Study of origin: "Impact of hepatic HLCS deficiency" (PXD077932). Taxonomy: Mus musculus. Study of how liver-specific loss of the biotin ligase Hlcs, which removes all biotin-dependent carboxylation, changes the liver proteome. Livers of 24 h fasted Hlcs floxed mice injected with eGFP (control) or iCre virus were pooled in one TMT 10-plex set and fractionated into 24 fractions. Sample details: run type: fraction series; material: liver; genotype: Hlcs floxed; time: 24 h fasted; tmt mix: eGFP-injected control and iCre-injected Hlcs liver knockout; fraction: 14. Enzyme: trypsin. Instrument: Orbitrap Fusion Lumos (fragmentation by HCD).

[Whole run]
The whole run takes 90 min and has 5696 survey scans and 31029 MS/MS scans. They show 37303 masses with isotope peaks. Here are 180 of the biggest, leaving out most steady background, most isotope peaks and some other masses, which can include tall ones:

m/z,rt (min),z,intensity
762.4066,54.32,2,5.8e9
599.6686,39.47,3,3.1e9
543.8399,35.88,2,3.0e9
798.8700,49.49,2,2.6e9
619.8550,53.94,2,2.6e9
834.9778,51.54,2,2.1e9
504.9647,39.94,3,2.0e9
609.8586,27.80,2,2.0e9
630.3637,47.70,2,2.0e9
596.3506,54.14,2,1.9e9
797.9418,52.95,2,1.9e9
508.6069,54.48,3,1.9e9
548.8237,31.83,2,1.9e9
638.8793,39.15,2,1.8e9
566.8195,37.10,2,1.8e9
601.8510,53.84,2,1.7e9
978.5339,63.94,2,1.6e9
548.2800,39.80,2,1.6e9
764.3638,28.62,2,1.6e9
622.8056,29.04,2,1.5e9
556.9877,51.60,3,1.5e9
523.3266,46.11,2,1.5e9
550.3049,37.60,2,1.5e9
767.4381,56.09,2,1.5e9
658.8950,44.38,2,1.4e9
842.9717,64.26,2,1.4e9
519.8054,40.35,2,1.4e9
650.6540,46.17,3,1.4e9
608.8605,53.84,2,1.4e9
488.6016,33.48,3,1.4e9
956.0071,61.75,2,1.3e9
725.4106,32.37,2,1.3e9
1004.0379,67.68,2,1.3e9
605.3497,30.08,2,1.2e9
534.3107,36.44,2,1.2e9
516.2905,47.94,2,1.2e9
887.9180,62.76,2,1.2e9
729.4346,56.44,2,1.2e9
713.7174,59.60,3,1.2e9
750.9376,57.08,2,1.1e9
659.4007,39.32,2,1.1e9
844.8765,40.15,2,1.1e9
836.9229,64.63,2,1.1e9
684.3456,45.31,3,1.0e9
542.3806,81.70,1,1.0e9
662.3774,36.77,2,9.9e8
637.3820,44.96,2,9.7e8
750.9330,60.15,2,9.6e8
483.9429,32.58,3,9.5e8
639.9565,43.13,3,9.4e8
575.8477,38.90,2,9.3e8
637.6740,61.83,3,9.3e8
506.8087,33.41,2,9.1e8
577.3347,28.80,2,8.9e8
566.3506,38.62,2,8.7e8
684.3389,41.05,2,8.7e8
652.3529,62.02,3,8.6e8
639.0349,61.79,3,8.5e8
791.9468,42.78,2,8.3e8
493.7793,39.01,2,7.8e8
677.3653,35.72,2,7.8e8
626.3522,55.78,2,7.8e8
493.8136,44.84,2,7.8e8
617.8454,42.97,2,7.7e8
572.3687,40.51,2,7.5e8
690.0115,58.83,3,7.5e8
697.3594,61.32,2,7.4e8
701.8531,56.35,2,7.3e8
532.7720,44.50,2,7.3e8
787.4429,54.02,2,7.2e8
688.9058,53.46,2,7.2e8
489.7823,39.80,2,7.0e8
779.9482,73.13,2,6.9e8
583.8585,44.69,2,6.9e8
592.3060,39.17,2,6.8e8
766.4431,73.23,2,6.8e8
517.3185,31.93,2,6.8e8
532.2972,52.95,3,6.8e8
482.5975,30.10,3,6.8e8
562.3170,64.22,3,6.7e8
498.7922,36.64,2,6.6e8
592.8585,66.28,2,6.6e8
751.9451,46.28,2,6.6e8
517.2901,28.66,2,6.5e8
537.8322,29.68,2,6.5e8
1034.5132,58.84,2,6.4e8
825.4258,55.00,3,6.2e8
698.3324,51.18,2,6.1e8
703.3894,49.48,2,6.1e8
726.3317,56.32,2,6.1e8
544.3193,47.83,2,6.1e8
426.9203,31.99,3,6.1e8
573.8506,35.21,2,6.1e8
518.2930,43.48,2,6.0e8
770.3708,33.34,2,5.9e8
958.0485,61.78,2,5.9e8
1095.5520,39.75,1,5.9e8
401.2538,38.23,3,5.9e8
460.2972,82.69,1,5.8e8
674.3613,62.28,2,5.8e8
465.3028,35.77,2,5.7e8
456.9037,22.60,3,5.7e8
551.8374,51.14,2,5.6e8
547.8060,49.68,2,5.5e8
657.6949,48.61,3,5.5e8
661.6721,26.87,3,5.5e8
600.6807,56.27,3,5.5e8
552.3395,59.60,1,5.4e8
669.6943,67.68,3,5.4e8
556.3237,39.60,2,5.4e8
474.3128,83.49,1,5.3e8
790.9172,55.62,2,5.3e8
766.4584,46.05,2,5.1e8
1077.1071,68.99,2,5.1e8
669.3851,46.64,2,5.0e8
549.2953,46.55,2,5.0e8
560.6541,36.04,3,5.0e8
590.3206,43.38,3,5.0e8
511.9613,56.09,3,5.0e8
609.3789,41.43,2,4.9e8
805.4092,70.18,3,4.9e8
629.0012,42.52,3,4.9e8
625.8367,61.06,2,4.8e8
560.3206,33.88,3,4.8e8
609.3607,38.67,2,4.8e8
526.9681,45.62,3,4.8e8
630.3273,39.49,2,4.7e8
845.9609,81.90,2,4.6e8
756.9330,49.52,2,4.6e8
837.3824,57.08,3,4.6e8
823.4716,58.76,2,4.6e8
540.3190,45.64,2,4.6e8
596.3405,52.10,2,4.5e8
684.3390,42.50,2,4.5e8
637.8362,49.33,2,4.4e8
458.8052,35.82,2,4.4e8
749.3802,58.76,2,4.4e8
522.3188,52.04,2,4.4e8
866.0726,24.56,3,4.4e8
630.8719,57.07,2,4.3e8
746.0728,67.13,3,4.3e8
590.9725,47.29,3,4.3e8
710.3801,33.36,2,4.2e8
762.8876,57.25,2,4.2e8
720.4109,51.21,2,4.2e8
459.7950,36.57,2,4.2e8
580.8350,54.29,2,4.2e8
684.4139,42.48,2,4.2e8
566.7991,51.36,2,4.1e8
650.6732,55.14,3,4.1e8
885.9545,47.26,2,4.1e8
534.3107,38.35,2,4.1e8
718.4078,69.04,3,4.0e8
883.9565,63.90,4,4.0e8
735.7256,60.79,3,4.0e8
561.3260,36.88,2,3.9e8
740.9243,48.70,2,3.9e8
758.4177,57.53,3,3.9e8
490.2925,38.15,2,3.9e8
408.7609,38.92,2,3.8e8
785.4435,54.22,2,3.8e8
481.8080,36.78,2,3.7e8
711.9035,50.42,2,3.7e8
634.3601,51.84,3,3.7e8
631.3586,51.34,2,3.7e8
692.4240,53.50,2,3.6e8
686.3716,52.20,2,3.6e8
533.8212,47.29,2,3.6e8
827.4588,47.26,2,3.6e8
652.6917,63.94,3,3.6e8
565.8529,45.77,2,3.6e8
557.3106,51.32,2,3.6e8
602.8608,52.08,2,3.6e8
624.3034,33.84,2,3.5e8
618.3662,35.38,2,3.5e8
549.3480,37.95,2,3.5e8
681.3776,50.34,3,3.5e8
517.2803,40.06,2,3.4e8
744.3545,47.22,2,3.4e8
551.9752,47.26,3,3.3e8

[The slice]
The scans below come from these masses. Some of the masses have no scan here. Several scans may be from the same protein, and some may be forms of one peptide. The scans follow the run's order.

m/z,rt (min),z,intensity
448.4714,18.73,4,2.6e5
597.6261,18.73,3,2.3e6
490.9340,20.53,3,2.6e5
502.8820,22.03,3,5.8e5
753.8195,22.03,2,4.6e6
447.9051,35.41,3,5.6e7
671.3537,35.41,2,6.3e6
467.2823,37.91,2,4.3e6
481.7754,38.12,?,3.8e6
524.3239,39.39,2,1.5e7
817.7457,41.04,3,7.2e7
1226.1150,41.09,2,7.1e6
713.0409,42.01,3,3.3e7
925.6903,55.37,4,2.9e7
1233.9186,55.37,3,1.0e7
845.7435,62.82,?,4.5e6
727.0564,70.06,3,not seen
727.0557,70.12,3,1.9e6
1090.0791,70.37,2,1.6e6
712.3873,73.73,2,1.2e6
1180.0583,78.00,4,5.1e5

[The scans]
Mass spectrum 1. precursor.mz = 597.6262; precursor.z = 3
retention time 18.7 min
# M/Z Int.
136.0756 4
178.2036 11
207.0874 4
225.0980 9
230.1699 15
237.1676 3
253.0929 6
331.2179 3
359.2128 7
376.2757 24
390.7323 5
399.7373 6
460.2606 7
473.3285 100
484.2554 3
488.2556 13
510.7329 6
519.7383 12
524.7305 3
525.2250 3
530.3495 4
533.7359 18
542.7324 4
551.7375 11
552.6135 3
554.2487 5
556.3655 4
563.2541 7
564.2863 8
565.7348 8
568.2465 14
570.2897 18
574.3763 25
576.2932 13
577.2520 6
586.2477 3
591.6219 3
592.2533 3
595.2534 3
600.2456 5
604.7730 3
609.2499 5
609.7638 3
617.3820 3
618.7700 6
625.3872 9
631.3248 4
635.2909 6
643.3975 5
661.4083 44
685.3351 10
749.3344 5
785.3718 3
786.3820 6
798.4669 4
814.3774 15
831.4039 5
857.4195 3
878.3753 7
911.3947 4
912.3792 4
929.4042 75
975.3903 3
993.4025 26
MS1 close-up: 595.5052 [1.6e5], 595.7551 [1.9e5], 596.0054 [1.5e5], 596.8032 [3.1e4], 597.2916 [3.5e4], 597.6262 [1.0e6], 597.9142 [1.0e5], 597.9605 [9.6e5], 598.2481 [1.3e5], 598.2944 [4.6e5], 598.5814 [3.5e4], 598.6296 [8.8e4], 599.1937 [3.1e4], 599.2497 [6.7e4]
Likeliest peptide: (tmt)-EEM(ox)NEDHSTPK(tmt), secure
Interpreted peaks:
* 207.0874 = int(HS-H2O)
* 225.0980 = int(HS)
* 230.1699 = tag ion
* 237.1676 = y2²⁺
* 253.0929 = int(DH)
* 331.2179 = a1
* 359.2128 = b1
* 376.2757 = y1
* 390.7323 = y5-H2O²⁺
* 399.7373 = y5²⁺
* 460.2606 = a2
* 473.3285 = y2
* 488.2556 = b2
* 556.3655 = y3-H2O
* 565.7348 = b7²⁺
* 574.3763 = y3
* 576.2932 = precursor-CH4SO³⁺
* 591.6219 = precursor-H2O³⁺
* 600.2456 = b8-H2O²⁺
* 609.2499 = b8²⁺
* 635.2909 = b3
* 643.3975 = y4-H2O
* 661.4083 = y4
* 685.3351 = b4-CH4SO
* 749.3344 = b4
* 798.4669 = y5
* 814.3774 = b5-CH4SO
* 878.3753 = b5
* 929.4042 = b6-CH4SO
* 975.3903 = b6-H2O
* 993.4025 = b6

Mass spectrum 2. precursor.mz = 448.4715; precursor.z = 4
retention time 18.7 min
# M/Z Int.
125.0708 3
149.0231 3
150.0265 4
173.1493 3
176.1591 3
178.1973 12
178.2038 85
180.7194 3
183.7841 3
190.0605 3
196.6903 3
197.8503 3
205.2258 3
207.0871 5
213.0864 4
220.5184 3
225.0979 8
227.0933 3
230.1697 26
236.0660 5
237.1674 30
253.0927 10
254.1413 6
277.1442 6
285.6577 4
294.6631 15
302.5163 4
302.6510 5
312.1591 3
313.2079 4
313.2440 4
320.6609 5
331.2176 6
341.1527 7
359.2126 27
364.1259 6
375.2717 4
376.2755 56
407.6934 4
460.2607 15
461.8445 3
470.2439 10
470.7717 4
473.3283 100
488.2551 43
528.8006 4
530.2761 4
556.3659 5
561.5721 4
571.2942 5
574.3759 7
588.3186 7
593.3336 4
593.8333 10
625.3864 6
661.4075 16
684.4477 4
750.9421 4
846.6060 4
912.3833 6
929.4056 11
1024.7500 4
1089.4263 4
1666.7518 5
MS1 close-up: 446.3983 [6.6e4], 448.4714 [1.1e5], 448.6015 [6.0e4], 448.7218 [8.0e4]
The same neutral mass as scan 1, in a different charge state and at about the same time. Recurring here: that scan's b1, b2, y1, y2, y2²⁺, y3 and y4.
Likeliest peptide: (tmt)-EEM(ox)NEDHSTPK(tmt), secure
Interpreted peaks:
* 207.0871 = int(HS-H2O)
* 225.0979 = int(HS)
* 230.1697 = tag ion
* 237.1674 = y2²⁺
* 253.0927 = int(DH)
* 331.2176 = a1
* 359.2126 = b1
* 376.2755 = y1
* 460.2607 = a2
* 470.2439 = b2-H2O
* 473.3283 = y2
* 488.2551 = b2
* 556.3659 = y3-H2O
* 571.2942 = b3-CH4SO
* 574.3759 = y3
* 661.4075 = y4
* 929.4056 = b6-CH4SO

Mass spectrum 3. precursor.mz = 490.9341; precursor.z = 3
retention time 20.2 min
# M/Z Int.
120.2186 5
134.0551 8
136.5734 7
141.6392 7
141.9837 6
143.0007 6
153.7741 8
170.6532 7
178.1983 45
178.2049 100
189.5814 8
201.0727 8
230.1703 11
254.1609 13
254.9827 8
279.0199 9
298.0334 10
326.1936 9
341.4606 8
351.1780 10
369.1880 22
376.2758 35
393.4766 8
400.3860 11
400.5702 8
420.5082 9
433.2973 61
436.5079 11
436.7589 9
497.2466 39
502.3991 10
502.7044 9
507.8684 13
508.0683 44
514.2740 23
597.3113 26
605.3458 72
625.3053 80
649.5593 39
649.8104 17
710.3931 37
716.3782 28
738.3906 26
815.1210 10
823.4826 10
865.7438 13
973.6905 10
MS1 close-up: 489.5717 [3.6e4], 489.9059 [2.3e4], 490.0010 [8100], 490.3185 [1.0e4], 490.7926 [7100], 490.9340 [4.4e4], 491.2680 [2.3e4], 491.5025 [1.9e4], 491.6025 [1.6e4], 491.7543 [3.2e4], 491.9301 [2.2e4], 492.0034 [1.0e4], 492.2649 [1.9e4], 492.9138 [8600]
Likeliest peptide: RPDQQLQGDGK(tmt), secure
Interpreted peaks:
* 230.1703 = tag ion
* 254.1609 = b2
* 351.1780 = b3-H2O
* 369.1880 = b3
* 376.2758 = y1
* 433.2973 = y2
* 497.2466 = b4
* 597.3113 = a5
* 605.3458 = y4
* 625.3053 = b5
* 710.3931 = a6
* 716.3782 = y5-NH3
* 738.3906 = b6

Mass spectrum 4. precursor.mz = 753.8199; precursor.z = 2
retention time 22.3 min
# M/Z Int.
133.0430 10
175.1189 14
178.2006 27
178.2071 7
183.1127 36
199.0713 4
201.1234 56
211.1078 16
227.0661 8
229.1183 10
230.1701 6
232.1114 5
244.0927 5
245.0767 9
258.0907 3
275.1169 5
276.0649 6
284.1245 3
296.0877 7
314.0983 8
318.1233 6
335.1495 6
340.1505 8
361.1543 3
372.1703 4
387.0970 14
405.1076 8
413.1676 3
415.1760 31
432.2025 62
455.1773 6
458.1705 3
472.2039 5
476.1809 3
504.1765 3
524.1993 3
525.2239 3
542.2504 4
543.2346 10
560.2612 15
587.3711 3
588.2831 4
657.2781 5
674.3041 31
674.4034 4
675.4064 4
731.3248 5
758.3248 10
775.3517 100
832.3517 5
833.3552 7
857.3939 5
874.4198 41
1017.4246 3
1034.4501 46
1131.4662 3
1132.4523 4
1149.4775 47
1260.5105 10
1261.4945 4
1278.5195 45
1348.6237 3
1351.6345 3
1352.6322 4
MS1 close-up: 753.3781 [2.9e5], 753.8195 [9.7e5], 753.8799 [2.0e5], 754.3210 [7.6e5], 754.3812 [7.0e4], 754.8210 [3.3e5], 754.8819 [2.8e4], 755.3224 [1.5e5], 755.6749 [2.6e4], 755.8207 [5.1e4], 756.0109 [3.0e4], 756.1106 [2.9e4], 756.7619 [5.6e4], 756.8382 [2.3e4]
Likeliest peptide: EVEDC(cam)VTNQPC(cam)R, secure
Interpreted peaks:
* 133.0430 = imm C(cam)
* 175.1189 = y1
* 201.1234 = a2
* 211.1078 = b2-H2O
* 227.0661 = int(ED-H2O)
* 229.1183 = b2
* 245.0767 = int(ED)
* 258.0907 = int(PC(cam))
* 276.0649 = int(DC(cam))
* 318.1233 = y2-NH3
* 335.1495 = y2
* 340.1505 = b3-H2O
* 361.1543 = int(C(cam)VT)
* 387.0970 = int(EDC(cam)-H2O)
* 405.1076 = int(EDC(cam))
* 415.1760 = y3-NH3
* 432.2025 = y3
* 455.1773 = b4-H2O
* 476.1809 = int(DC(cam)VT)
* 504.1765 = int(VEDC(cam))
* 542.2504 = y4-H2O
* 543.2346 = y4-NH3
* 560.2612 = y4
* 657.2781 = y5-NH3
* 674.3041 = y5
* 758.3248 = y6-NH3
* 775.3517 = y6
* 857.3939 = y7-NH3
* 874.4198 = y7
* 1017.4246 = y8-NH3
* 1034.4501 = y8
* 1131.4662 = y9-H2O
* 1132.4523 = y9-NH3
* 1149.4775 = y9
* 1260.5105 = y10-H2O
* 1261.4945 = y10-NH3
* 1278.5195 = y10

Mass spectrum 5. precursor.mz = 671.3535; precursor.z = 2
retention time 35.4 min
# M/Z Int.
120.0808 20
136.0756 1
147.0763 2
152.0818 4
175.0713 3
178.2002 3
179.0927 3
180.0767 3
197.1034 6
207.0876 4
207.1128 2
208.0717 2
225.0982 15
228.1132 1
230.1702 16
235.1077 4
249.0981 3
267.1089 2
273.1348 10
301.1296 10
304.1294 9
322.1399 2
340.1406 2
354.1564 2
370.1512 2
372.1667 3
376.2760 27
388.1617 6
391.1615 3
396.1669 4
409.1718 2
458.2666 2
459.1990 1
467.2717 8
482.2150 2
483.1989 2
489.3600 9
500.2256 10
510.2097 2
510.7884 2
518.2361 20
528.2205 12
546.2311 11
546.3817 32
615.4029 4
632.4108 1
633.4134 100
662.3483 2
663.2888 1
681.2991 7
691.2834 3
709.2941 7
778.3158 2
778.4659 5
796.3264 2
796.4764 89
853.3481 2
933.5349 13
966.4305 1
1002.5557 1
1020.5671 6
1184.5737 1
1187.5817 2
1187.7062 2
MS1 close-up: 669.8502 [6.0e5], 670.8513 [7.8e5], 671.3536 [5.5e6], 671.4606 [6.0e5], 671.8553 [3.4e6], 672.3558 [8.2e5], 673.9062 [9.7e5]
Likeliest peptide: SSFSHYSGLK(tmt), secure
Interpreted peaks:
* 120.0808 = imm F
* 136.0756 = imm Y
* 147.0763 = a2
* 175.0713 = b2
* 197.1034 = int(SH-CO)
* 207.0876 = int(SH-H2O)
* 207.1128 = int(SF-CO)
* 225.0982 = int(SH)
* 230.1702 = tag ion
* 235.1077 = int(SF)
* 273.1348 = int(HY-CO)
* 301.1296 = int(HY)
* 304.1294 = b3-H2O
* 322.1399 = b3
* 354.1564 = int(FSH-H2O)
* 370.1512 = int(SHY-H2O)
* 372.1667 = int(FSH)
* 376.2760 = y1
* 388.1617 = int(SHY)
* 391.1615 = b4-H2O
* 409.1718 = b4
* 458.2666 = y6-H2O²⁺
* 459.1990 = int(SFSH)
* 467.2717 = y6²⁺
* 489.3600 = y2
* 510.7884 = y7²⁺
* 518.2361 = a5
* 528.2205 = b5-H2O
* 546.2311 = b5
* 546.3817 = y3
* 615.4029 = y4-H2O
* 633.4134 = y4
* 662.3483 = precursor-H2O²⁺
* 681.2991 = a6
* 691.2834 = b6-H2O
* 709.2941 = b6
* 778.3158 = b7-H2O
* 778.4659 = y5-H2O
* 796.3264 = b7
* 796.4764 = y5
* 853.3481 = b8
* 933.5349 = y6
* 966.4305 = b9
* 1002.5557 = y7-H2O
* 1020.5671 = y7

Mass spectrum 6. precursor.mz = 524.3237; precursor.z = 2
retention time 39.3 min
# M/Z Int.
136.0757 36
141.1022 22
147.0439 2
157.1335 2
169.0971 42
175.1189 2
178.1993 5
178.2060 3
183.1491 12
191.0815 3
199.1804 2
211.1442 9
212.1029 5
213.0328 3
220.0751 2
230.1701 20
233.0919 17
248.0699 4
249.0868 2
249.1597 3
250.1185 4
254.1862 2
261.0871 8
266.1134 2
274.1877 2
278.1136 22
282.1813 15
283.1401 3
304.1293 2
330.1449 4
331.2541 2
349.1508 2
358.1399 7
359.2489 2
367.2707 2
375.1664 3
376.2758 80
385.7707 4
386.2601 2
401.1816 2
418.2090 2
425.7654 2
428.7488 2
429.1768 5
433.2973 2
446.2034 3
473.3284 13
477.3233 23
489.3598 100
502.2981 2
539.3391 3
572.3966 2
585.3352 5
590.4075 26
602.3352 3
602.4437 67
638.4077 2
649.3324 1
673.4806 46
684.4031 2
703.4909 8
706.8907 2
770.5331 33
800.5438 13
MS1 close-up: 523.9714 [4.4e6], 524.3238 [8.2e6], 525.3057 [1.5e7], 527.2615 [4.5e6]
Likeliest peptide: YNPAIIK(tmt), probable
Interpreted peaks:
* 136.0757 = imm Y
* 141.1022 = int(PA-CO)
* 169.0971 = int(PA)
* 212.1029 = int(NP)
* 230.1701 = tag ion
* 250.1185 = a2
* 261.0871 = b2-NH3
* 278.1136 = b2
* 282.1813 = int(PAI)
* 283.1401 = int(NPA)
* 358.1399 = b3-NH3
* 359.2489 = y1-NH3
* 375.1664 = b3
* 376.2758 = y1
* 385.7707 = y5²⁺
* 418.2090 = a4
* 429.1768 = b4-NH3
* 446.2034 = b4
* 489.3598 = y2
* 602.4437 = y3
* 673.4806 = y4
* 770.5331 = y5

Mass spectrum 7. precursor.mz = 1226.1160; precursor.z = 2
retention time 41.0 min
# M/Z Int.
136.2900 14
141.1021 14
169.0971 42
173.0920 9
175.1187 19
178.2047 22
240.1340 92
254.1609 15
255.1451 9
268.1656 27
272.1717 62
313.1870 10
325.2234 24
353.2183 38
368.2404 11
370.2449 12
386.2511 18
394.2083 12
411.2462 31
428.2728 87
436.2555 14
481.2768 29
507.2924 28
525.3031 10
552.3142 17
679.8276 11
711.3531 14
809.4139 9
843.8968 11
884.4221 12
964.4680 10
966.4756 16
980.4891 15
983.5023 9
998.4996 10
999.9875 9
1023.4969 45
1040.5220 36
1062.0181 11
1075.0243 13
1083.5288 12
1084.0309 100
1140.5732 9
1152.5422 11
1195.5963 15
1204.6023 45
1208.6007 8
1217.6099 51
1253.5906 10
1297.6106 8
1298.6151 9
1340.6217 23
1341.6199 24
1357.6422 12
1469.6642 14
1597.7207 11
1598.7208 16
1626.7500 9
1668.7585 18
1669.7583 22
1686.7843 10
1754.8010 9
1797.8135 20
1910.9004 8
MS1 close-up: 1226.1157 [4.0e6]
Likeliest peptide: ATIPAALQAQESTEGPGTGQDRPR, probable
Interpreted peaks:
* 141.1021 = int(PA-CO)
* 169.0971 = int(PA)
* 173.0920 = b2
* 175.1187 = y1
* 240.1340 = int(PAA)
* 254.1609 = y2-H2O
* 255.1451 = y2-NH3
* 268.1656 = b3-H2O
* 272.1717 = y2
* 313.1870 = int(ALQ)
* 353.2183 = int(IPAA)
* 411.2462 = y3-NH3
* 428.2728 = y3
* 436.2555 = b5-H2O
* 481.2768 = int(PAALQ)
* 507.2924 = b6-H2O
* 525.3031 = b6
* 552.3142 = int(PAALQA)
* 711.3531 = y6-NH3
* 966.4756 = y9-NH3
* 983.5023 = y9
* 1023.4969 = y10-NH3
* 1040.5220 = y10
* 1075.0243 = y21-NH3²⁺
* 1083.5288 = y21²⁺
* 1152.5422 = y11-NH3
* 1217.6099 = precursor-NH3²⁺
* 1253.5906 = y12-NH3
* 1340.6217 = y13-NH3
* 1341.6199 = y13-NH3 isotope
* 1357.6422 = y13
* 1469.6642 = y14-NH3
* 1597.7207 = y15-NH3
* 1598.7208 = y15-NH3 isotope
* 1668.7585 = y16-NH3
* 1669.7583 = y16-NH3 isotope

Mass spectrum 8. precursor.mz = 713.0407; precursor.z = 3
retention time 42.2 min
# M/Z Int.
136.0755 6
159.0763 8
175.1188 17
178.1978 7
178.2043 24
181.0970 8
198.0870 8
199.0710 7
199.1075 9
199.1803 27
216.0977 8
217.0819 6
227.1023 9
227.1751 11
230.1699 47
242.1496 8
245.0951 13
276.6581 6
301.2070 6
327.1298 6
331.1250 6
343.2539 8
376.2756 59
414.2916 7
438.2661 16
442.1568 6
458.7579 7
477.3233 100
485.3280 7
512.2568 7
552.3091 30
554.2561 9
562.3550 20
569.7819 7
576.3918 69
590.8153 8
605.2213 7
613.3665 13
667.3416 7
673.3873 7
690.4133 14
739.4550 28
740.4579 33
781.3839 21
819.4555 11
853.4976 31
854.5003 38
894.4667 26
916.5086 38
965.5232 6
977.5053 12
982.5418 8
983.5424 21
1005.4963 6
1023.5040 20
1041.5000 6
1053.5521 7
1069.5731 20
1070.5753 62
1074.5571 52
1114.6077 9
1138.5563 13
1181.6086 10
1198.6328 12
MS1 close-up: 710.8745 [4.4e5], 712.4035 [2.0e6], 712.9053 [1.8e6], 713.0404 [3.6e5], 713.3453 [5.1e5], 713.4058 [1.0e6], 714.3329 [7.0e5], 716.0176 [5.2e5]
Likeliest peptide: (tmt)-AHNPTGTDPTPEQWK(tmt), secure
Interpreted peaks:
* 230.1699 = tag ion
* 276.6581 = b3²⁺
* 301.2070 = b1
* 376.2756 = y1
* 438.2661 = b2
* 458.7579 = y5²⁺
* 512.2568 = b8²⁺
* 552.3091 = b3
* 562.3550 = y2
* 673.3873 = y3-NH3
* 690.4133 = y3
* 819.4555 = y4
* 916.5086 = y5
* 1005.4963 = b8-H2O
* 1023.5040 = b8
* 1114.6077 = y7

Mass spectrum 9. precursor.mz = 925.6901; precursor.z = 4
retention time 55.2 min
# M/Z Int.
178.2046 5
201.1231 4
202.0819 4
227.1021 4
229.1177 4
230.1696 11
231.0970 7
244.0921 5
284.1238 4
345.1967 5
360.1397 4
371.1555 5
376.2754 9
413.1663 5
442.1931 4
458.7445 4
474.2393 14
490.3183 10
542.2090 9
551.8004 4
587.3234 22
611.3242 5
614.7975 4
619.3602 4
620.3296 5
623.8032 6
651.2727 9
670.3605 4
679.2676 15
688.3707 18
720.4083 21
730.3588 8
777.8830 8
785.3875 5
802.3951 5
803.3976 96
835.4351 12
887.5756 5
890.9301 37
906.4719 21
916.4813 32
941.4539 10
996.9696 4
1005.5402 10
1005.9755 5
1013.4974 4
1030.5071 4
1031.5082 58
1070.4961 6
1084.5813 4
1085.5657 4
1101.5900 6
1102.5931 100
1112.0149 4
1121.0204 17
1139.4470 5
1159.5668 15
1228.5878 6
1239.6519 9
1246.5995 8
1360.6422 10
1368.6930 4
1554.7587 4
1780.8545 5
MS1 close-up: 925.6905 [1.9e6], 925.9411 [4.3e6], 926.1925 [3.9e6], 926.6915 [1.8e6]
Likeliest peptide: (tmt)-DELTDLDQSNVTEETPEGEEHPVADTENK(tmt), secure
Interpreted peaks:
* 201.1231 = int(VT)
* 202.0819 = int(SN)
* 227.1021 = int(PE)
* 229.1177 = int(DL)
* 230.1696 = tag ion
* 231.0970 = int(TE)
* 244.0921 = int(DQ)
* 284.1238 = int(PEG)
* 345.1967 = b1
* 360.1397 = int(TEE)
* 376.2754 = y1
* 413.1663 = int(PEGE)
* 474.2393 = b2
* 490.3183 = y2
* 542.2090 = int(PEGEE)
* 551.8004 = y8²⁺
* 587.3234 = b3
* 611.3242 = y9-H2O²⁺
* 619.3602 = y3
* 620.3296 = y9²⁺
* 670.3605 = b4-H2O
* 679.2676 = int(PEGEEH)
* 688.3707 = b4
* 720.4083 = y4
* 777.8830 = y12²⁺
* 785.3875 = b5-H2O
* 803.3976 = b5
* 835.4351 = y5
* 890.9301 = y14²⁺
* 906.4719 = y6
* 916.4813 = b6
* 941.4539 = y15²⁺
* 996.9696 = y16-H2O²⁺
* 1005.5402 = y7
* 1005.9755 = y16²⁺
* 1013.4974 = b7-H2O
* 1031.5082 = b7
* 1070.4961 = y17²⁺
* 1084.5813 = y8-H2O
* 1085.5657 = y8-NH3
* 1102.5931 = y8
* 1112.0149 = y18-H2O²⁺
* 1121.0204 = y18²⁺
* 1159.5668 = b8
* 1228.5878 = b9-H2O
* 1239.6519 = y9
* 1246.5995 = b9
* 1360.6422 = b10
* 1368.6930 = y10
* 1554.7587 = y12
* 1780.8545 = y14

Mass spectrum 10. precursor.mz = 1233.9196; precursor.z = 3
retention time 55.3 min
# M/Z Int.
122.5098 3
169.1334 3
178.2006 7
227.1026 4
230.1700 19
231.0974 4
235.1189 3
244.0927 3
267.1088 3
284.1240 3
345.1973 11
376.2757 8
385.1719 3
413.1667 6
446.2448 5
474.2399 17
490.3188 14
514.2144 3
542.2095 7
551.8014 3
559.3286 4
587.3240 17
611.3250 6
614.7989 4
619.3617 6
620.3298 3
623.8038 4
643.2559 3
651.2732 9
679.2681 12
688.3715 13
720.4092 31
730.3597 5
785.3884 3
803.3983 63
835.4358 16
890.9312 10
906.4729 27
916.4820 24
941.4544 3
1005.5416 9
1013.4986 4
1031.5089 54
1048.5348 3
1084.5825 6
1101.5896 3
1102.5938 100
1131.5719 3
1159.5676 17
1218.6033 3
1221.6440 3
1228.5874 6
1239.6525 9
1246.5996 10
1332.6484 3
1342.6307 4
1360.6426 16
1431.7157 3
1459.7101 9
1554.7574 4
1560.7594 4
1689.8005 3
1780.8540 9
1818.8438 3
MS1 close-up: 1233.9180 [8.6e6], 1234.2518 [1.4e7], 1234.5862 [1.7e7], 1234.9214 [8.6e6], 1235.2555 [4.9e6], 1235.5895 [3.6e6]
Same neutral mass as scan 9, in a different charge state and at about the same time. Recurring here: that scan's y8, y8²⁺, y9, y9²⁺, y12, y14, y14²⁺ and y15²⁺.
Likeliest peptide: (tmt)-DELTDLDQSNVTEETPEGEEHPVADTENK(tmt), secure
Interpreted peaks:
* 227.1026 = int(PE)
* 230.1700 = tag ion
* 231.0974 = int(TE)
* 235.1189 = int(HP)
* 244.0927 = int(DQ)
* 267.1088 = int(EH)
* 284.1240 = int(PEG)
* 345.1973 = b1
* 376.2757 = y1
* 385.1719 = int(TPEG)
* 413.1667 = int(PEGE)
* 446.2448 = a2
* 474.2399 = b2
* 490.3188 = y2
* 542.2095 = int(PEGEE)
* 551.8014 = y8²⁺
* 559.3286 = a3
* 587.3240 = b3
* 611.3250 = y9-H2O²⁺
* 619.3617 = y3
* 620.3298 = y9²⁺
* 679.2681 = int(PEGEEH)
* 688.3715 = b4
* 720.4092 = y4
* 785.3884 = b5-H2O
* 803.3983 = b5
* 835.4358 = y5
* 890.9312 = y14²⁺
* 906.4729 = y6
* 916.4820 = b6
* 941.4544 = y15²⁺
* 1005.5416 = y7
* 1013.4986 = b7-H2O
* 1031.5089 = b7
* 1084.5825 = y8-H2O
* 1102.5938 = y8
* 1131.5719 = a8
* 1159.5676 = b8
* 1218.6033 = a9
* 1221.6440 = y9-H2O
* 1228.5874 = b9-H2O
* 1239.6525 = y9
* 1246.5996 = b9
* 1332.6484 = a10
* 1342.6307 = b10-H2O
* 1360.6426 = b10
* 1431.7157 = a11
* 1459.7101 = b11
* 1554.7574 = y12
* 1560.7594 = b12
* 1689.8005 = b13
* 1780.8540 = y14
* 1818.8438 = b14

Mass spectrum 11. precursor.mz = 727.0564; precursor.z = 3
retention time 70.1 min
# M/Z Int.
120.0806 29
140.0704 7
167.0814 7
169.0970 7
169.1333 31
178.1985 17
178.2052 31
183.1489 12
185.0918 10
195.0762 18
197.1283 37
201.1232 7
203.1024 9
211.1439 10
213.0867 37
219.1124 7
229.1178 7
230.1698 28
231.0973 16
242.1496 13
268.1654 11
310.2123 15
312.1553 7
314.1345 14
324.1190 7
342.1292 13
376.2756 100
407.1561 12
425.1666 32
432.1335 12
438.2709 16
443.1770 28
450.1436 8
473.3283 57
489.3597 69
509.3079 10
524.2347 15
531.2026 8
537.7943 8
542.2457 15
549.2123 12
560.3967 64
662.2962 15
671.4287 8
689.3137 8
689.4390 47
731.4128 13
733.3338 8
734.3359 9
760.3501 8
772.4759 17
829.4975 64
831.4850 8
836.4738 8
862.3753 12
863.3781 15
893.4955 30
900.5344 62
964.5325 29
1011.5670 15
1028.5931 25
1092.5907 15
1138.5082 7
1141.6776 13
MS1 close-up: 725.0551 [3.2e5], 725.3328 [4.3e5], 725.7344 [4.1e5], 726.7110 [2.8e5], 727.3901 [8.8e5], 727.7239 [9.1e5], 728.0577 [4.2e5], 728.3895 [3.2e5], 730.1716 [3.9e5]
Likeliest peptide: ETETVFAPVIQAGM(ox)EALK(tmt), secure
Interpreted peaks:
* 120.0806 = imm F
* 169.0970 = int(AP)
* 169.1333 = int(PV-CO)
* 197.1283 = int(PV)
* 201.1232 = int(TV)
* 203.1024 = a2
* 213.0867 = b2-H2O
* 219.1124 = int(FA)
* 230.1698 = tag ion
* 231.0973 = b2
* 242.1496 = int(IQ)
* 268.1654 = int(APV)
* 310.2123 = int(PVI)
* 342.1292 = b3-H2O
* 376.2756 = y1
* 438.2709 = int(PVIQ)
* 443.1770 = b4-H2O
* 489.3597 = y2
* 509.3079 = int(PVIQA)
* 537.7943 = y8-H2O²⁺
* 542.2457 = b5-H2O
* 560.3967 = y3
* 671.4287 = y4-H2O
* 689.3137 = b6-H2O
* 689.4390 = y4
* 760.3501 = b7-H2O
* 772.4759 = y5-CH4SO
* 829.4975 = y6-CH4SO
* 836.4738 = y5
* 893.4955 = y6
* 900.5344 = y7-CH4SO
* 964.5325 = y7
* 1028.5931 = y8-CH4SO
* 1092.5907 = y8
* 1141.6776 = y9-CH4SO

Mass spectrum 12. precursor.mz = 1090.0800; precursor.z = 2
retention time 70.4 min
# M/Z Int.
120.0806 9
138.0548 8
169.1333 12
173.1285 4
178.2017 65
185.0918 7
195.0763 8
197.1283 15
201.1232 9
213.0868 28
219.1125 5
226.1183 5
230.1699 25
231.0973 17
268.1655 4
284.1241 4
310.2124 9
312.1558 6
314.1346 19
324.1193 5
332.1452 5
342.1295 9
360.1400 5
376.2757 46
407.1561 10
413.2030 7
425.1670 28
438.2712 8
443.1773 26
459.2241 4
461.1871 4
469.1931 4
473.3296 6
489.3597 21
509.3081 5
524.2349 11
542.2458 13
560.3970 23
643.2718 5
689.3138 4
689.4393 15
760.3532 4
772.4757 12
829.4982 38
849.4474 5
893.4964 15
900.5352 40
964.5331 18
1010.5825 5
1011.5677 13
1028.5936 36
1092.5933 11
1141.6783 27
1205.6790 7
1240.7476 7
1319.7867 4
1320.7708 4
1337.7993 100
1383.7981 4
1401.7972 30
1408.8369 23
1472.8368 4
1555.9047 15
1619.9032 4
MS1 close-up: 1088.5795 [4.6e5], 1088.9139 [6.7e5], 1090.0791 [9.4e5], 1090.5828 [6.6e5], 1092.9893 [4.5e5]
Same neutral mass as scan 11, in a different charge state and at about the same time. The peaks in common include scan 11's b2, y1, y2, y3, y4, y6, y7 and y8.
Likeliest peptide: ETETVFAPVIQAGM(ox)EALK(tmt), secure
Interpreted peaks:
* 120.0806 = imm F
* 213.0868 = b2-H2O
* 230.1699 = tag ion
* 231.0973 = b2
* 268.1655 = int(APV)
* 310.2124 = int(PVI)
* 332.1452 = a3
* 342.1295 = b3-H2O
* 360.1400 = b3
* 376.2757 = y1
* 438.2712 = int(PVIQ)
* 443.1773 = b4-H2O
* 461.1871 = b4
* 489.3597 = y2
* 509.3081 = int(PVIQA)
* 542.2458 = b5-H2O
* 560.3970 = y3
* 689.3138 = b6-H2O
* 689.4393 = y4
* 760.3532 = b7-H2O
* 772.4757 = y5-CH4SO
* 829.4982 = y6-CH4SO
* 893.4964 = y6
* 900.5352 = y7-CH4SO
* 964.5331 = y7
* 1028.5936 = y8-CH4SO
* 1092.5933 = y8
* 1141.6783 = y9-CH4SO
* 1205.6790 = y9
* 1240.7476 = y10-CH4SO
* 1337.7993 = y11-CH4SO
* 1383.7981 = y11-H2O
* 1401.7972 = y11
* 1408.8369 = y12-CH4SO
* 1472.8368 = y12
* 1555.9047 = y13-CH4SO
* 1619.9032 = y13

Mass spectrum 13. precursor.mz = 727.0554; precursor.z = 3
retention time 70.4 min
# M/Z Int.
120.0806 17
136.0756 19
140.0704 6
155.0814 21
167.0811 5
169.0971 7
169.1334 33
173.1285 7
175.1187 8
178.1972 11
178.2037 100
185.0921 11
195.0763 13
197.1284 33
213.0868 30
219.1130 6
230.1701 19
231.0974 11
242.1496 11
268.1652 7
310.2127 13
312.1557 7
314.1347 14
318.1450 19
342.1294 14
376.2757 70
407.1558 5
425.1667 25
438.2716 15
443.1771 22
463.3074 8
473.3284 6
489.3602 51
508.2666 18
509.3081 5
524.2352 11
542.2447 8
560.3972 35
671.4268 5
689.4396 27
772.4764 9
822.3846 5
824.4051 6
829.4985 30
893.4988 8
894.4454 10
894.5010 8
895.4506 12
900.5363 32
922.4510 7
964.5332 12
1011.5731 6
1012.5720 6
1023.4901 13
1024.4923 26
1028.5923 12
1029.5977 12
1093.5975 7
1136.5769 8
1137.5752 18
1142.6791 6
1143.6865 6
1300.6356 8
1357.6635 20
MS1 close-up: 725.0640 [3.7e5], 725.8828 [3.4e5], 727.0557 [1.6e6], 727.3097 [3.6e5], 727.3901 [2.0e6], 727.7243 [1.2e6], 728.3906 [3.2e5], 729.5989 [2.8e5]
The same neutral mass as scan 12, in a different charge state and at about the same time. The peaks in common include scan 12's b2, y1, y2, y3, y4, y6 and y7.
Likeliest peptide: ETETVFAPVIQAGM(ox)EALK(tmt), probable
Interpreted peaks:
* 120.0806 = imm F
* 213.0868 = b2-H2O
* 230.1701 = tag ion
* 231.0974 = b2
* 268.1652 = int(APV)
* 310.2127 = int(PVI)
* 342.1294 = b3-H2O
* 376.2757 = y1
* 438.2716 = int(PVIQ)
* 443.1771 = b4-H2O
* 489.3602 = y2
* 509.3081 = int(PVIQA)
* 542.2447 = b5-H2O
* 560.3972 = y3
* 671.4268 = y4-H2O
* 689.4396 = y4
* 772.4764 = y5-CH4SO
* 829.4985 = y6-CH4SO
* 893.4988 = y6
* 894.5010 = y6 isotope
* 900.5363 = y7-CH4SO
* 964.5332 = y7
* 1028.5923 = y8-CH4SO
* 1029.5977 = y8-CH4SO isotope

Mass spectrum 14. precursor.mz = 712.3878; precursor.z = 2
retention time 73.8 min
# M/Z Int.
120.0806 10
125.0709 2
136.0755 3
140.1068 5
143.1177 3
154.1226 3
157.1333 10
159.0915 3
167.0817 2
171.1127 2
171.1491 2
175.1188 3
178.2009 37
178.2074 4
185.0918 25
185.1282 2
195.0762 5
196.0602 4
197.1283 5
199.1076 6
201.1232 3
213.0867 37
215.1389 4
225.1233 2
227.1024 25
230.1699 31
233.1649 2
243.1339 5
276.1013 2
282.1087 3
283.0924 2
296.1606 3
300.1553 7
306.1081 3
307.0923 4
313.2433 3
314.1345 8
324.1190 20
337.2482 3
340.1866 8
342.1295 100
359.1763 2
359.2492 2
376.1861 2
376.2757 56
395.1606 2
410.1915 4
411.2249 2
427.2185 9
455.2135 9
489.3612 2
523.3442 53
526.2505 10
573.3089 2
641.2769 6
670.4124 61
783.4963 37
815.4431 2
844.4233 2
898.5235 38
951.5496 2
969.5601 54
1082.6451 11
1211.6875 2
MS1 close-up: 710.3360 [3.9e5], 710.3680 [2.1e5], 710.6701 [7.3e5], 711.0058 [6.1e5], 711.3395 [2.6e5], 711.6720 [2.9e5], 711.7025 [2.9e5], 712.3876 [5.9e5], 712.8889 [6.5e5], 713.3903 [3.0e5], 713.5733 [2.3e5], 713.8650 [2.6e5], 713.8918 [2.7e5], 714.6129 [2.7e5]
Likeliest peptide: DPEIADLFFK(tmt), secure
Interpreted peaks:
* 120.0806 = imm F
* 157.1333 = int(IA-CO)
* 185.0918 = a2
* 185.1282 = int(IA)
* 195.0762 = b2-H2O
* 199.1076 = int(PE-CO)
* 213.0867 = b2
* 215.1389 = int(EI-CO)
* 225.1233 = int(EI-H2O)
* 227.1024 = int(PE)
* 230.1699 = tag ion
* 243.1339 = int(EI)
* 300.1553 = int(IAD)
* 314.1345 = a3
* 324.1190 = b3-H2O
* 340.1866 = int(PEI)
* 342.1295 = b3
* 359.2492 = y1-NH3
* 376.1861 = int(DLF)
* 376.2757 = y1
* 411.2249 = int(PEIA)
* 427.2185 = a4
* 455.2135 = b4
* 523.3442 = y2
* 526.2505 = b5
* 641.2769 = b6
* 670.4124 = y3
* 783.4963 = y4
* 898.5235 = y5
* 951.5496 = y6-H2O
* 969.5601 = y6
* 1082.6451 = y7
* 1211.6875 = y8

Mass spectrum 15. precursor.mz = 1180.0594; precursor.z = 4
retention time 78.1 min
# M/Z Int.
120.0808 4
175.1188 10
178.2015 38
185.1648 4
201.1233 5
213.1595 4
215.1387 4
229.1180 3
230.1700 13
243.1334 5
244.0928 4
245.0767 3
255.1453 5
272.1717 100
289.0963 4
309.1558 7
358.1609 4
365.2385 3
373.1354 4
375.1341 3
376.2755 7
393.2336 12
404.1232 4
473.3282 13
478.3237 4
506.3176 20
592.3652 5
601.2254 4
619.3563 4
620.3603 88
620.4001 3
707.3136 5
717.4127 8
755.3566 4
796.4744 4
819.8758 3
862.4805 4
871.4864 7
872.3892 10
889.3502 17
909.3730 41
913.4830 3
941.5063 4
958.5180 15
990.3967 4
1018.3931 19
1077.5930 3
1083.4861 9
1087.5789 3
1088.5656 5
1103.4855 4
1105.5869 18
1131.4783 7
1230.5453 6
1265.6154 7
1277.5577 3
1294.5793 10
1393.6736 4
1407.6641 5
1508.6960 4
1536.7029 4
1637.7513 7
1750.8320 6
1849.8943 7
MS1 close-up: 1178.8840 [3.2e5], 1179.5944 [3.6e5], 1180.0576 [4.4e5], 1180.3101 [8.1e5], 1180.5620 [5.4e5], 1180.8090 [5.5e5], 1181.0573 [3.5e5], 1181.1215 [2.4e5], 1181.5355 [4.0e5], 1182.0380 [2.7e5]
Likeliest peptide: (tmt)-YINPPGSFC(cam)QDELVIEM(ox)DENNGLSLVELNPPNPWDSDPR via the M+1 peak, probable
Interpreted peaks:
* 120.0808 = imm F
* 175.1188 = y1
* 185.1648 = int(LV-CO)
* 201.1233 = int(LS)
* 213.1595 = int(LV)
* 215.1387 = int(EL-CO)
* 229.1180 = int(VE)
* 230.1700 = tag ion
* 243.1334 = int(EL)
* 244.0928 = int(QD)
* 245.0767 = int(DE)
* 255.1453 = y2-NH3
* 272.1717 = y2
* 289.0963 = int(C(cam)Q)
* 309.1558 = int(NPP)
* 358.1609 = int(DEL)
* 365.2385 = a1
* 373.1354 = int(QDE)
* 393.2336 = b1
* 404.1232 = int(C(cam)QD)
* 478.3237 = a2
* 506.3176 = b2
* 592.3652 = a3
* 601.2254 = int(PWDSD)
* 620.3603 = b3
* 707.3136 = int(PPNPWD)
* 717.4127 = b4
* 871.4864 = b6
* 872.3892 = y7
* 958.5180 = b7
* 1077.5930 = a8
* 1083.4861 = y9
* 1087.5789 = b8-H2O
* 1088.5656 = b8-NH3
* 1105.5869 = b8
* 1265.6154 = b9
* 1277.5577 = y11-NH3
* 1294.5793 = y11
* 1393.6736 = b10
* 1407.6641 = y12
* 1508.6960 = b11
* 1536.7029 = y13
* 1637.7513 = b12
* 1750.8320 = b13
* 1849.8943 = b14

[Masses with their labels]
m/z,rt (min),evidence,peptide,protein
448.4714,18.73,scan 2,(tmt)-EEM(ox)NEDHSTPK(tmt),Taok3
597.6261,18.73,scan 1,(tmt)-EEM(ox)NEDHSTPK(tmt),Taok3
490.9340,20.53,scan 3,RPDQQLQGDGK(tmt),Serbp1
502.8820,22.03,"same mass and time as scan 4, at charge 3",EVEDC(cam)VTNQPC(cam)R,C8b
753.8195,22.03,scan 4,EVEDC(cam)VTNQPC(cam)R,C8b
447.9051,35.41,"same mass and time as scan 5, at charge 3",SSFSHYSGLK(tmt),Serbp1
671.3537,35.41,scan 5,SSFSHYSGLK(tmt),Serbp1
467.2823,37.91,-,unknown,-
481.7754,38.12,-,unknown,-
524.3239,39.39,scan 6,YNPAIIK(tmt),C8b
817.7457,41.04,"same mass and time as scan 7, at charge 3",ATIPAALQAQESTEGPGTGQDRPR,Cyp27a1
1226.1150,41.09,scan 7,ATIPAALQAQESTEGPGTGQDRPR,Cyp27a1
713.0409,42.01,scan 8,(tmt)-AHNPTGTDPTPEQWK(tmt),Got1
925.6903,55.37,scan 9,(tmt)-DELTDLDQSNVTEETPEGEEHPVADTENK(tmt),a variant or close relative of Serbp1
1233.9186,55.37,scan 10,(tmt)-DELTDLDQSNVTEETPEGEEHPVADTENK(tmt),a variant or close relative of Serbp1
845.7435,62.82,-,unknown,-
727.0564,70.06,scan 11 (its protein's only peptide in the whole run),ETETVFAPVIQAGM(ox)EALK(tmt),Sec24c (rests on one peptide)
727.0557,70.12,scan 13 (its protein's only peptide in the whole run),ETETVFAPVIQAGM(ox)EALK(tmt),Sec24c (rests on one peptide)
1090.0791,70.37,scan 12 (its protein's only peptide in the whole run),ETETVFAPVIQAGM(ox)EALK(tmt),Sec24c (rests on one peptide)
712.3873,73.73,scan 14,DPEIADLFFK(tmt),Taok3
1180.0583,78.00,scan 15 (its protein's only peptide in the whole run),(tmt)-YINPPGSFC(cam)QDELVIEM(ox)DENNGLSLVELNPPNPWDSDPR via the M+1 peak,Cmah (rests on one peptide)

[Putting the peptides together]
- Scans 1, 2 and 14: 2 peptides of Serine/threonine-protein kinase TAO3 (Taok3, Q8BYC6). These scans cover residues 8-17 and 565-575 of its 898 residues.
- Scans 3, 5, 9 and 10: 3 peptides of SERPINE1 mRNA-binding protein 1 (Serbp1, Q9CY58) or of its close relatives.
- Scans 4 and 6: 2 peptides of Complement component C8 beta chain (C8b, Q8BH35). These scans cover residues 105-116 and 457-463 of its 589 residues.